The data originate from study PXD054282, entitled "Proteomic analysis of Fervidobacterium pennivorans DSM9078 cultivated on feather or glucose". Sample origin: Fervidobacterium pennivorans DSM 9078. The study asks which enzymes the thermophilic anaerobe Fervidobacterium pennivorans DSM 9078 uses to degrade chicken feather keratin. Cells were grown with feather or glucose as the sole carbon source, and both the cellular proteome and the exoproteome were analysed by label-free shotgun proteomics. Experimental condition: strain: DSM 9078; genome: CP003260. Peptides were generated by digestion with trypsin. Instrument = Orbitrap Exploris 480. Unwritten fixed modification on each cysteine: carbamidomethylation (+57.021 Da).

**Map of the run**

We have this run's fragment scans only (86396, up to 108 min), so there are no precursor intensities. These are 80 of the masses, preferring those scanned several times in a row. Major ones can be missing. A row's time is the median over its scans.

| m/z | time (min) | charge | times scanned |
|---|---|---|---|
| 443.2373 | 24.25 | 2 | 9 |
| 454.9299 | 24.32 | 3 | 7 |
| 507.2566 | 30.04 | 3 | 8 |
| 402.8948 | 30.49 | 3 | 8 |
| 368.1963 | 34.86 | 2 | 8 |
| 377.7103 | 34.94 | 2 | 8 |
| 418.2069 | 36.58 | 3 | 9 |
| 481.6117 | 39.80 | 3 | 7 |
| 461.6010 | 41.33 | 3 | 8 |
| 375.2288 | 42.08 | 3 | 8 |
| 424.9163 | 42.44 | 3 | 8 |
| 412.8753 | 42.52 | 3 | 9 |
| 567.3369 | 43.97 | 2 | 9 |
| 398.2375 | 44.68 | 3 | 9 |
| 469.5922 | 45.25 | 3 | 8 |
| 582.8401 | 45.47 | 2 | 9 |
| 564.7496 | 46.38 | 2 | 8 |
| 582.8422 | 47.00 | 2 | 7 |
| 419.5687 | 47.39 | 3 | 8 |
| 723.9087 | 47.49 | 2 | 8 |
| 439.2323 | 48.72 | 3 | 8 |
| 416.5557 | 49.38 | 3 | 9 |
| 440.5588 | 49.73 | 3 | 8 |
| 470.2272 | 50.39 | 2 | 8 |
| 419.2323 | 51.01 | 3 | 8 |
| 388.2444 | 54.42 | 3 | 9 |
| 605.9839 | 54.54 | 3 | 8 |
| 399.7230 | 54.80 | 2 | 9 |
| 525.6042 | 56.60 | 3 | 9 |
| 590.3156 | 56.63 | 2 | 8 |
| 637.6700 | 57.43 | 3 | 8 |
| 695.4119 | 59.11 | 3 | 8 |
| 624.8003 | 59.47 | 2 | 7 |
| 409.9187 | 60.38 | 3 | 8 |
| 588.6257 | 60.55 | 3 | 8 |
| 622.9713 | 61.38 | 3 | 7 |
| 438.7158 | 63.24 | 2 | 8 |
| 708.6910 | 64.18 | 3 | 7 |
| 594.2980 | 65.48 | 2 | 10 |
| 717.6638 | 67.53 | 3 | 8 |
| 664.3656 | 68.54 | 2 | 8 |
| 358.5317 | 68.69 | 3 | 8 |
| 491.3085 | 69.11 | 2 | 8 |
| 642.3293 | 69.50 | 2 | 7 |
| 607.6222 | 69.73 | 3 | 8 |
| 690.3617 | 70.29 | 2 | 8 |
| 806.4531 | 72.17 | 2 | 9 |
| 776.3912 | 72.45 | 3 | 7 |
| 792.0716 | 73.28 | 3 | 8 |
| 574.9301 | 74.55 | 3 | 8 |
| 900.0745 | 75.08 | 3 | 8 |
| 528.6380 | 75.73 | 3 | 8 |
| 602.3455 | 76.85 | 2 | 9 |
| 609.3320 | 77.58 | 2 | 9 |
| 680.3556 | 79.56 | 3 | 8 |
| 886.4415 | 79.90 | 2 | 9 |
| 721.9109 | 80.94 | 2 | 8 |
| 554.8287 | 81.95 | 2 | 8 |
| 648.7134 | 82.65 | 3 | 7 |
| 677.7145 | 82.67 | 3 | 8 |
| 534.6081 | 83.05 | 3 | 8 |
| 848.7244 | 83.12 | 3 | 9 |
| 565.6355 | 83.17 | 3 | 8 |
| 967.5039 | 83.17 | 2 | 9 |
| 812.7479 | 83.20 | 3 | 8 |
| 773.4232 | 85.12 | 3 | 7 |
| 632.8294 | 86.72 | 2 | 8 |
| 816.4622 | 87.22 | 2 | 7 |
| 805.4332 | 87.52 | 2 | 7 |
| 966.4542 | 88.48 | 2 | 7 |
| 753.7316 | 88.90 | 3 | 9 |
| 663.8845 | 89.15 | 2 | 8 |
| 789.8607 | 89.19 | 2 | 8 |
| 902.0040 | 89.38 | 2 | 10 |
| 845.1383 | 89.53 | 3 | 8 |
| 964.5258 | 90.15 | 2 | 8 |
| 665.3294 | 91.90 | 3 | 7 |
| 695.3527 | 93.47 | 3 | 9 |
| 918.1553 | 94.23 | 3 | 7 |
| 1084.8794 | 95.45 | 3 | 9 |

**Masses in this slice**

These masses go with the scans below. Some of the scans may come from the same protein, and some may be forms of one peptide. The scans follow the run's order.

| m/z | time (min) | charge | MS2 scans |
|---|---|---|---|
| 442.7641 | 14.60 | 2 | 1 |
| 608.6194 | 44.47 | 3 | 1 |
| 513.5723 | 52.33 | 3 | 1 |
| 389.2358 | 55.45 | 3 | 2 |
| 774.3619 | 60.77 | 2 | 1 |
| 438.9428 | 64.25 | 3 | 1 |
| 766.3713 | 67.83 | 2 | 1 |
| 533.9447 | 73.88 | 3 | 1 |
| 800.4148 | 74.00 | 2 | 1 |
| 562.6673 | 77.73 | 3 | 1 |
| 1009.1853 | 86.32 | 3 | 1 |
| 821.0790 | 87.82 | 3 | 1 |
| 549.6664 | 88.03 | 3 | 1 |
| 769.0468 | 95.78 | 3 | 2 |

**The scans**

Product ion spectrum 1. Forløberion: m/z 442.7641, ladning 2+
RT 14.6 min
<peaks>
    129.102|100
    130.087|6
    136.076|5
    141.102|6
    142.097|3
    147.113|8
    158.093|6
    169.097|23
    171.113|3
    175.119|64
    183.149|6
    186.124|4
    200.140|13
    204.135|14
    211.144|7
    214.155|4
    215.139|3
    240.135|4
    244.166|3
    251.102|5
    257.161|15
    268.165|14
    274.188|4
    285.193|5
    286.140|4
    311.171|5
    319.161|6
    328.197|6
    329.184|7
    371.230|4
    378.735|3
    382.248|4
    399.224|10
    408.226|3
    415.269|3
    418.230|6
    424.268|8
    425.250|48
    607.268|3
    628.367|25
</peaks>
Interpretation: GAKPIVDGK (99%)
Protein: Polymer-forming cytoskeletal protein (Ferpe_0357, H9UAF4)
Assignments: 129.102 is y(1)-18, 628.367 is y(6), 169.097 is b(4)-17^2, 257.161 is b(3), 204.135 is y(2), 147.113 is y(1), 319.161 is y(3), 418.230 is y(4), 130.087 is y(1)-17, 186.124 is y(2)-18, 240.135 is b(3)-17, 378.735 is y(7)^2

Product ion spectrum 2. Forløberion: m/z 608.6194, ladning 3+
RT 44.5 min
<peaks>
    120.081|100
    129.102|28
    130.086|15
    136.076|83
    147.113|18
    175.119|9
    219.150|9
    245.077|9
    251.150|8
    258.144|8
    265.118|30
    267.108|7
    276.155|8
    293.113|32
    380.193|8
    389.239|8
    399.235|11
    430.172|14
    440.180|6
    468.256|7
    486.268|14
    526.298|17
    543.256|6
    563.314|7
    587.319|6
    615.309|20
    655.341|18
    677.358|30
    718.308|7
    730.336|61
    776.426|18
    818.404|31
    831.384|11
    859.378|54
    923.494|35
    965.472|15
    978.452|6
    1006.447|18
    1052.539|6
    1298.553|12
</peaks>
Interpretation: RELSEDEFYEHIEK (99%)
Protein: SMODS-associated and fused to various effectors domain-containing protein (Ferpe_1557, H9UDN1)
Assignments: 120.081 is imm(F), 136.076 is imm(Y), 730.336 is b(6), 859.378 is b(7), 293.113 is internal YE, 818.404 is y(6), 265.118 is internal YE-28, 129.102 is y(1)-18, 615.309 is b(5), 147.113 is y(1), 655.341 is y(5), 1006.447 is b(8), 526.298 is y(4), 130.086 is y(1)-17, 965.472 is y(7), 430.172 is internal YEH, 486.268 is b(4), 1298.553 is b(10), 831.384 is a(7), 399.235 is b(3), 245.077 is internal ED, 258.144 is y(2)-18, 380.193 is internal EHI, 276.155 is y(2), 389.239 is y(3), 251.150 is internal HI, 267.108 is internal EH, 718.308 is b(11)^2, 468.256 is b(4)-18, 440.180 is internal EFY, 543.256 is internal YEHI, 587.319 is a(5), 978.452 is a(8)

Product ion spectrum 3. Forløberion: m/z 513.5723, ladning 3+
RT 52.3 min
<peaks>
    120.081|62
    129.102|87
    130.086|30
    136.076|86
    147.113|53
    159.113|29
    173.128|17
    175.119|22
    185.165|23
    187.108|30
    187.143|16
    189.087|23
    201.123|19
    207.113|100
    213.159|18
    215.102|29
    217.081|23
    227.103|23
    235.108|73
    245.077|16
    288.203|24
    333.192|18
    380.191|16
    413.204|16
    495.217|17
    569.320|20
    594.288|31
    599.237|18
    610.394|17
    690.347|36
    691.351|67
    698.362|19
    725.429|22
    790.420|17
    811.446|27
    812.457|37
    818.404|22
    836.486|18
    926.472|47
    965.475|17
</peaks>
Against scan 2, the neutral mass is about 285.14 Da lighter. The peaks in common include scan 2's y(1), y(6) and y(7). Shifted by that mass: that scan's b(4) to 201.123 (b(2) here).
Interpretation: LSEDEFYEHIEK (85%)
Protein: SMODS-associated and fused to various effectors domain-containing protein (Ferpe_1557, H9UDN1)
Assignments: 129.102 is y(1)-18, 136.076 is imm(Y), 120.081 is imm(F), 147.113 is y(1), 130.086 is y(1)-17, 818.404 is y(6), 201.123 is b(2), 173.128 is a(2), 965.475 is y(7), 380.191 is internal EHI

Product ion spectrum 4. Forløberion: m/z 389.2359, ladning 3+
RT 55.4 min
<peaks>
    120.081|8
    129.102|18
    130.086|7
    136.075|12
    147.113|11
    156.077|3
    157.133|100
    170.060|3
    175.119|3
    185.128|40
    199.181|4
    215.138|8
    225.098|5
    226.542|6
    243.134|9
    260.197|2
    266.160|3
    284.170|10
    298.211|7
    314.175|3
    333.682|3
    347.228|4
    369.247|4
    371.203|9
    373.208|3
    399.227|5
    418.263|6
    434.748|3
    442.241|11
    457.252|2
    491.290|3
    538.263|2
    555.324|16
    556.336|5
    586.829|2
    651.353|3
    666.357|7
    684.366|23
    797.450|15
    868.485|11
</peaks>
Interpretation: AILAIELASHK (99%)
Protein: SMODS-associated and fused to various effectors domain-containing protein (Ferpe_1557, H9UDN1)
Assignments: 157.133 is a(2), 185.128 is b(2), 684.366 is y(6), 129.102 is y(1)-18, 555.324 is y(5), 797.450 is y(7), 868.485 is y(8), 442.241 is y(4), 147.113 is y(1), 284.170 is y(2), 243.134 is internal IE, 371.203 is y(3), 215.138 is internal IE-28, 130.086 is y(1)-17, 666.357 is y(6)-18, 298.211 is b(3), 399.227 is y(7)^2, 225.098 is internal SH, 369.247 is b(4), 434.748 is y(8)^2, 266.160 is y(2)-18, 491.290 is y(9)^2, 333.682 is y(6)-18^2

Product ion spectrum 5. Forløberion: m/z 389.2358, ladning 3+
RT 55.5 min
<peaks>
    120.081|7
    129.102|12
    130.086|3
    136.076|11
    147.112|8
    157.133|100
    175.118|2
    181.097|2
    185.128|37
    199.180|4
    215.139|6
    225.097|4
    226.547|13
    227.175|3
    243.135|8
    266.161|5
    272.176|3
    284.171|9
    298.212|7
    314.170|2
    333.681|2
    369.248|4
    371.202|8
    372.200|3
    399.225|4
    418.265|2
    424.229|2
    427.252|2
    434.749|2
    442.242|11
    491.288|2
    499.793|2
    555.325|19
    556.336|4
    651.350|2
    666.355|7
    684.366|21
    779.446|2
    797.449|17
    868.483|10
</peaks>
Same precursor as scan 4 and at about the same time. Recurring here: that scan's y(4), y(5), y(6), y(7), y(7)^2, y(8), y(8)^2 and y(9)^2.
Interpretation: AILAIELASHK (99%)
Protein: SMODS-associated and fused to various effectors domain-containing protein (Ferpe_1557, H9UDN1)
Assignments: 157.133 is a(2), 185.128 is b(2), 684.366 is y(6), 555.325 is y(5), 797.449 is y(7), 129.102 is y(1)-18, 442.242 is y(4), 868.483 is y(8), 284.171 is y(2), 147.112 is y(1), 371.202 is y(3), 243.135 is internal IE, 666.355 is y(6)-18, 298.212 is b(3), 215.139 is internal IE-28, 266.161 is y(2)-18, 399.225 is y(7)^2, 199.180 is internal IL-28, 225.097 is internal SH, 369.248 is b(4), 130.086 is y(1)-17, 227.175 is internal IL, 314.170 is internal AIE, 434.749 is y(8)^2, 424.229 is y(4)-18, 427.252 is internal LAIE, 333.681 is y(6)-18^2, 779.446 is y(7)-18, 491.288 is y(9)^2

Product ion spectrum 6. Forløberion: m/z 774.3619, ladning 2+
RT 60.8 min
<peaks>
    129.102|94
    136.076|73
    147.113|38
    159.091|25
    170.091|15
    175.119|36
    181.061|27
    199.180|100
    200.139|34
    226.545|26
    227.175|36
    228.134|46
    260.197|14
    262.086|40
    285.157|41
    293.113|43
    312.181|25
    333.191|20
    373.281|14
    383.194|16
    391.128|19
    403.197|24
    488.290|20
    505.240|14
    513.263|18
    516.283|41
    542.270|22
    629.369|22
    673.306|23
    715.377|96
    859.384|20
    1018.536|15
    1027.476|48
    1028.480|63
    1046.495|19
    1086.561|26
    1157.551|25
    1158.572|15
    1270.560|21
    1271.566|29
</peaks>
Interpretation: NM[Oxidation]EASGNIPLGDWK (99%)
Protein: SMODS-associated and fused to various effectors domain-containing protein (Ferpe_1557, H9UDN1)
Assignments: 715.377 is y(6), 129.102 is y(1)-18, 285.157 is internal GNI, 262.086 is b(2), 147.113 is y(1), 1086.561 is y(10), 159.091 is imm(W), 333.191 is y(2), 391.128 is b(3), 383.194 is internal PLGD, 505.240 is y(4)
Probable second peptide in the scan: LIYEISEAKNEPAWMTEHR (3+, m/z 773.05): 175.119 is y(1), 227.175 is b(2), 542.270 is y(4), 673.306 is y(5), 859.384 is y(6), 1027.476 is y(8), 1270.560 is y(10)

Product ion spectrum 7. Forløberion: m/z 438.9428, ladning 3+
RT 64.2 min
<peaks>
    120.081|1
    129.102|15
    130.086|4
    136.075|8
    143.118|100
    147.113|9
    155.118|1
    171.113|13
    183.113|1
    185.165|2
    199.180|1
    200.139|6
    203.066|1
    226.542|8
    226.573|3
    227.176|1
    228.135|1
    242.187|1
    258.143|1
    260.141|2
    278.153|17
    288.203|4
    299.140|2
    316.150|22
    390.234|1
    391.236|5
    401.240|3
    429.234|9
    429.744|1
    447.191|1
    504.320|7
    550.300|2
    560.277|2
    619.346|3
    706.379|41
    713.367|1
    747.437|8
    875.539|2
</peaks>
Interpretation: NLVIKPFLSGVK (90%)
Protein: Polymer-forming cytoskeletal protein (Ferpe_0357, H9UAF4)
Assignments: 129.102 is y(1)-18, 147.113 is y(1), 747.437 is y(7), 200.139 is a(2), 130.086 is y(1)-17, 875.539 is y(8), 390.234 is y(4), 120.081 is imm(F), 228.135 is b(2)
Probable second peptide in the scan: GISDLIMK (2+, m/z 438.75): 171.113 is b(2), 258.143 is b(3), 278.153 is y(2), 391.236 is y(3), 504.320 is y(4), 619.346 is y(5), 706.379 is y(6)

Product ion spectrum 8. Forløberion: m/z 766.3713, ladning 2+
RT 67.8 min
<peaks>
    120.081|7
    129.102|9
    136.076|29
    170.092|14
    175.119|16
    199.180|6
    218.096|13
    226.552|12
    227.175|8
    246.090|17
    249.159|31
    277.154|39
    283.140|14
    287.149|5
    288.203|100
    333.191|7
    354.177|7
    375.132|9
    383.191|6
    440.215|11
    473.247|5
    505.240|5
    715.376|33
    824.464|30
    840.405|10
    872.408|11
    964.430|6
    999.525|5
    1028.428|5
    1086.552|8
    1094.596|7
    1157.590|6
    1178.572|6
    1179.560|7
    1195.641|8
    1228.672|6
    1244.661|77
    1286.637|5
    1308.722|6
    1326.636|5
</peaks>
Against scan 6, this peptide measures about 15.98 Da lighter. Shared peaks include that scan's y(2), y(4), y(6) and y(10).
Interpretation: NMEASGNIPLGDWK (90%)
Protein: SMODS-associated and fused to various effectors domain-containing protein (Ferpe_1557, H9UDN1)
Assignments: 715.376 is y(6), 246.090 is b(2), 218.096 is a(2), 375.132 is b(3), 129.102 is y(1)-18, 1086.552 is y(10), 333.191 is y(2), 1157.590 is y(11), 1286.637 is y(12), 999.525 is y(9), 505.240 is y(4)

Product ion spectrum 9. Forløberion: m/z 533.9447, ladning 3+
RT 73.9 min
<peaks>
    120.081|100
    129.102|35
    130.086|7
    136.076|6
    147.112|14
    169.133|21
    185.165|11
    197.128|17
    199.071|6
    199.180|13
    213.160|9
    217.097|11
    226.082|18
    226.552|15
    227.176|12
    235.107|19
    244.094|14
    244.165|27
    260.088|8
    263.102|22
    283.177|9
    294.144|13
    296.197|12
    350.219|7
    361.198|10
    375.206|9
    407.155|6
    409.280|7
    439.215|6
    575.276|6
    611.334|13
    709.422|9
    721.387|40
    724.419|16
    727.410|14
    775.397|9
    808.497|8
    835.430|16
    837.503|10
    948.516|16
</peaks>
Interpretation: ENISDGFIIHVMPK (99%)
Protein: SMODS-associated and fused to various effectors domain-containing protein (Ferpe_1557, H9UDN1)
Assignments: 120.081 is imm(F), 129.102 is y(1)-18, 244.165 is y(2), 226.082 is b(2)-18, 724.419 is y(6), 147.112 is y(1), 244.094 is b(2), 611.334 is y(5), 837.503 is y(7), 375.206 is y(3), 260.088 is internal SDG, 130.086 is y(1)-17, 350.219 is internal IHV, 407.155 is internal SDGF

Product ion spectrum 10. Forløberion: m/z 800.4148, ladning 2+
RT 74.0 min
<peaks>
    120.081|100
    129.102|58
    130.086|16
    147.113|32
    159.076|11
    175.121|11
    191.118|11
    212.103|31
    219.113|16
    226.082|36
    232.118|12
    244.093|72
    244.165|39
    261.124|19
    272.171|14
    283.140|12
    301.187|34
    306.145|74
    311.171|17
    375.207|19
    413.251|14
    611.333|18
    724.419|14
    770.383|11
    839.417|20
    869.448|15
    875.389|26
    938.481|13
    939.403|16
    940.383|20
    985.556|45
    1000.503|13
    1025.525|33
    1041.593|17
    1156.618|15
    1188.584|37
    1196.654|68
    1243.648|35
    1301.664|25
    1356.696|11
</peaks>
Same neutral mass as scan 9, in a different charge state and at about the same time. The peaks in common include scan 9's b(2), y(1), y(2), y(3), y(5) and y(6).
Interpretation: ENISDGFIIHVMPK (99%)
Protein: SMODS-associated and fused to various effectors domain-containing protein (Ferpe_1557, H9UDN1)
Assignments: 120.081 is imm(F), 244.093 is b(2), 129.102 is y(1)-18, 244.165 is y(2), 226.082 is b(2)-18, 1243.648 is y(11), 147.113 is y(1), 375.207 is y(3), 611.333 is y(5), 1041.593 is y(9), 130.086 is y(1)-17, 1156.618 is y(10), 724.419 is y(6)

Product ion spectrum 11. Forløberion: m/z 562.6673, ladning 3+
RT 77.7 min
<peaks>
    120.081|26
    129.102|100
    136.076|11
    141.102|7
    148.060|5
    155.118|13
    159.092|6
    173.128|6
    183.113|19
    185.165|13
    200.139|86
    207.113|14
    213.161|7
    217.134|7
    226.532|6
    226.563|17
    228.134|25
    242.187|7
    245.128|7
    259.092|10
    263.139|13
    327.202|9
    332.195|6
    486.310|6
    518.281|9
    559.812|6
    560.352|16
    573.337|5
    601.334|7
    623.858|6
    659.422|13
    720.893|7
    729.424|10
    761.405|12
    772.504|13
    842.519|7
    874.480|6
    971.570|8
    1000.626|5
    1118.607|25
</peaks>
Compared with scan 7, the neutral mass is about 371.17 Da heavier. The peaks in common include that scan's b(2). Moved by the same mass: scan 7's y(1) to 518.281 (y(4) here), y(4) to 761.405 (y(7) here), y(7) to 1118.607 (y(10) here).
Interpretation: NLVIKPFLSGVKIEE (99%)
Protein: Polymer-forming cytoskeletal protein (Ferpe_0357, H9UAF4)
Assignments: 200.139 is a(2), 120.081 is imm(F), 228.134 is b(2), 1118.607 is y(10), 761.405 is y(7), 259.092 is y(2)-18, 327.202 is b(3), 518.281 is y(4), 601.334 is internal PFLSGV, 874.480 is y(8), 623.858 is y(11)^2, 486.310 is internal IKPF, 559.812 is y(10)^2, 148.060 is y(1)

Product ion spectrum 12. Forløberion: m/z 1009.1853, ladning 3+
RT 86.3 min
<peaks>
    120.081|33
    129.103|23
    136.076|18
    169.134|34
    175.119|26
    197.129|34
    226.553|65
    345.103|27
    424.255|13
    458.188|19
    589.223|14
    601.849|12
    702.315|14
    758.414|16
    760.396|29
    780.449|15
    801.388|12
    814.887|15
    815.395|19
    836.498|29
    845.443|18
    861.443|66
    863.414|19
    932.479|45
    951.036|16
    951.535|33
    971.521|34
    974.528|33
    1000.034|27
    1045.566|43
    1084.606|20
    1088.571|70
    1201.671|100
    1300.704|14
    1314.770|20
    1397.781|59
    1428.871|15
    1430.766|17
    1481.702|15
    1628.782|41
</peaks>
Interpretation: DKLVVYHYQGDYFPVLNLTTEQNLR (90%)
Protein: SMODS-associated and fused to various effectors domain-containing protein (Ferpe_1557, H9UDN1)
Assignments: 1201.671 is y(10), 1088.571 is y(9), 861.443 is y(7), 1397.781 is y(12), 1628.782 is b(13), 197.129 is internal PV, 169.134 is internal PV-28, 974.528 is y(8), 120.081 is imm(F), 760.396 is y(6), 175.119 is y(1), 815.395 is b(13)^2 iso1, 863.414 is b(14)^2, 136.076 is imm(Y), 845.443 is y(14)-18^2, 814.887 is b(13)^2, 1481.702 is b(12), 1300.704 is y(11), 424.255 is internal PVLN

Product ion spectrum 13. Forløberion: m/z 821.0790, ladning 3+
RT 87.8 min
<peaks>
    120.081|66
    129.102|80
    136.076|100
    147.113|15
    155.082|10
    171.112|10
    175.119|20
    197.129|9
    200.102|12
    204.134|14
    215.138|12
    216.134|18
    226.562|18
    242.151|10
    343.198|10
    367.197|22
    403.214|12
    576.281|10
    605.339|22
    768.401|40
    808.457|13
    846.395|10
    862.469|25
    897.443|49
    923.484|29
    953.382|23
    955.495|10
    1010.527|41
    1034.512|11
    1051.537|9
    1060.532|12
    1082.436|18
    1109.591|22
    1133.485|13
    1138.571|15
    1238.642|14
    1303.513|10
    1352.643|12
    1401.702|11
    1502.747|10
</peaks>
Interpretation: SKEMLQELTYEVLEYSTNKR (98%)
Protein: SMODS-associated and fused to various effectors domain-containing protein (Ferpe_1557, H9UDN1)
Assignments: 136.076 is imm(Y), 897.443 is y(7), 1010.527 is y(8), 768.401 is y(6), 605.339 is y(5), 1109.591 is y(9), 175.119 is y(1), 216.134 is b(2), 1238.642 is y(10), 1352.643 is b(11), 1060.532 is b(9), 215.138 is internal LT, 1401.702 is y(11), 242.151 is internal LQ, 1502.747 is y(12), 846.395 is b(7), 197.129 is internal LT-18

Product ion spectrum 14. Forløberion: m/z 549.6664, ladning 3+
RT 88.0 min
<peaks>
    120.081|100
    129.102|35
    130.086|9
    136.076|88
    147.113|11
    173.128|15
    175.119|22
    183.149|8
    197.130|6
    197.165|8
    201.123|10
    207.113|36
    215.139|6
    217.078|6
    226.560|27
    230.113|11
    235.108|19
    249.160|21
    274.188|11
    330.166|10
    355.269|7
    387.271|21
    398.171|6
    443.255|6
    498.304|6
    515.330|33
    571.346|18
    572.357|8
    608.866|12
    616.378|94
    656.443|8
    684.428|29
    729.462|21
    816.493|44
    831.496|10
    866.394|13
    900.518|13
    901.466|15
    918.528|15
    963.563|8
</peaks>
Interpretation: KIISELFSITQIVR (99%)
Protein: SMODS-associated and fused to various effectors domain-containing protein (Ferpe_1557, H9UDN1)
Assignments: 120.081 is imm(F), 616.378 is y(5), 816.493 is y(7), 207.113 is internal FS-28, 515.330 is y(4), 684.428 is b(6), 175.119 is y(1), 729.462 is y(6), 387.271 is y(3), 235.108 is internal FS, 571.346 is b(5), 918.528 is b(8), 173.128 is internal IS-28, 900.518 is b(8)-18, 230.113 is internal TQ, 274.188 is y(2), 831.496 is b(7), 201.123 is internal IS, 330.166 is internal ISE, 963.563 is y(8), 355.269 is b(3), 215.139 is internal IT, 197.130 is internal IT-18, 498.304 is y(4)-17

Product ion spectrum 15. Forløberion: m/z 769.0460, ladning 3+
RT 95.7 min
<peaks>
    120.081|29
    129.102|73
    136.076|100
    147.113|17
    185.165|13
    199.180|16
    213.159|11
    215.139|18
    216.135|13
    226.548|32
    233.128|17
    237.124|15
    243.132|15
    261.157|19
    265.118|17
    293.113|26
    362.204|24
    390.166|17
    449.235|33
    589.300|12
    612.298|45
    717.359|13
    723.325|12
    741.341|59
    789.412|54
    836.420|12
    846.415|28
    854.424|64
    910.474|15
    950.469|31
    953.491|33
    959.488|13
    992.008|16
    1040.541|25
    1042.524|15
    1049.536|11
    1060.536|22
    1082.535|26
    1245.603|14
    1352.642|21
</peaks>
Relative to scan 13, the neutral mass is about 156.10 Da lighter. Shared peaks include that scan's b(2), b(9) and b(11). Shifted by that mass: that scan's y(5) to 449.235 (y(4) here), y(6) to 612.298 (y(5) here), y(7) to 741.341 (y(6) here), y(8) to 854.424 (y(7) here), y(9) to 953.491 (y(8) here).
Interpretation: SKEMLQELTYEVLEYSTNK (99%)
Protein: SMODS-associated and fused to various effectors domain-containing protein (Ferpe_1557, H9UDN1)
Assignments: 136.076 is imm(Y), 129.102 is y(1)-18, 854.424 is y(7), 741.341 is y(6), 612.298 is y(5), 953.491 is y(8), 449.235 is y(4), 1082.535 is y(9), 293.113 is internal YE, 362.204 is y(3), 1060.536 is b(9), 1352.642 is b(11), 261.157 is y(2), 215.139 is internal LT, 265.118 is internal TY, 147.113 is y(1), 243.132 is internal EL, 237.124 is internal TY-28, 1042.524 is b(9)-18, 1245.603 is y(10), 959.488 is b(8), 717.359 is b(6), 185.165 is internal VL-28, 216.135 is b(2), 723.325 is y(6)-18, 589.300 is b(5), 836.420 is y(7)-18, 213.159 is internal VL

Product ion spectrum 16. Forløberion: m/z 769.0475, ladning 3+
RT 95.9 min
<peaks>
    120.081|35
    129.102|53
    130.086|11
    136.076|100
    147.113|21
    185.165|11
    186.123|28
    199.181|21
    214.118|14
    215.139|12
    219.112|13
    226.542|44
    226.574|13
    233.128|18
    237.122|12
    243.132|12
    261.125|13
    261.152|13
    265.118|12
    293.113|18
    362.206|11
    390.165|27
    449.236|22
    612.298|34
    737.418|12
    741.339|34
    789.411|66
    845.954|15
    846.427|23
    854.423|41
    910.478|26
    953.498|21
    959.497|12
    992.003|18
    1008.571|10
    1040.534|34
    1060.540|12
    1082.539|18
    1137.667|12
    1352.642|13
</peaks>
Same precursor as scan 15 and at about the same time. Recurring here: that scan's y(2), y(3), y(4), y(5), y(6), y(7), y(8) and y(9).
Interpretation: SKEMLQELTYEVLEYSTNK (99%)
Protein: SMODS-associated and fused to various effectors domain-containing protein (Ferpe_1557, H9UDN1)
Assignments: 136.076 is imm(Y), 129.102 is y(1)-18, 854.423 is y(7), 741.339 is y(6), 612.298 is y(5), 449.236 is y(4), 953.498 is y(8), 147.113 is y(1), 1082.539 is y(9), 261.152 is y(2), 1352.642 is b(11), 959.497 is b(8), 1060.540 is b(9), 130.086 is y(1)-17, 362.206 is y(3)

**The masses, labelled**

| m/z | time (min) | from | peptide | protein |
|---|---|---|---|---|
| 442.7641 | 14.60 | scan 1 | GAKPIVDGK | Polymer-forming cytoskeletal protein (H9UAF4) |
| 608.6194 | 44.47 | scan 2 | RELSEDEFYEHIEK | SMODS-associated and fused to various effectors domain-containing protein (H9UDN1) |
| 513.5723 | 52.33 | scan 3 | LSEDEFYEHIEK | SMODS-associated and fused to various effectors domain-containing protein (H9UDN1) |
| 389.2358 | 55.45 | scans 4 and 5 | AILAIELASHK | SMODS-associated and fused to various effectors domain-containing protein (H9UDN1) |
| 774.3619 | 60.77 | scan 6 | NM[Oxidation]EASGNIPLGDWK | SMODS-associated and fused to various effectors domain-containing protein (H9UDN1) |
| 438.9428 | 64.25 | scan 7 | NLVIKPFLSGVK | Polymer-forming cytoskeletal protein (H9UAF4) |
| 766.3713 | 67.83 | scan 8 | NMEASGNIPLGDWK | SMODS-associated and fused to various effectors domain-containing protein (H9UDN1) |
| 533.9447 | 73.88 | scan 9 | ENISDGFIIHVMPK | SMODS-associated and fused to various effectors domain-containing protein (H9UDN1) |
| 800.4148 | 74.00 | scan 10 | ENISDGFIIHVMPK | SMODS-associated and fused to various effectors domain-containing protein (H9UDN1) |
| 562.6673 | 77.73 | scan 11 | NLVIKPFLSGVKIEE | Polymer-forming cytoskeletal protein (H9UAF4) |
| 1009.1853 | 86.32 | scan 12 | DKLVVYHYQGDYFPVLNLTTEQNLR | SMODS-associated and fused to various effectors domain-containing protein (H9UDN1) |
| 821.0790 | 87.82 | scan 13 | SKEMLQELTYEVLEYSTNKR | SMODS-associated and fused to various effectors domain-containing protein (H9UDN1) |
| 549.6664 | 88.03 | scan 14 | KIISELFSITQIVR | SMODS-associated and fused to various effectors domain-containing protein (H9UDN1) |
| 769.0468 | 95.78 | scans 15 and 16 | SKEMLQELTYEVLEYSTNK | SMODS-associated and fused to various effectors domain-containing protein (H9UDN1) |

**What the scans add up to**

- Scans 1, 7 and 11: 3 peptides of Polymer-forming cytoskeletal protein (Ferpe_0357, H9UAF4). These scans cover residues 125-133 and 151-165 of its 165 residues.
- Scans 2, 3, 4, 5, 6, 8, 9, 10, 12, 13, 14, 15 and 16: 9 peptides of SMODS-associated and fused to various effectors domain-containing protein (Ferpe_1557, H9UDN1). These scans cover residues 274-287, 324-348, 356-375, 377-387 and 398-439 of its 498 residues.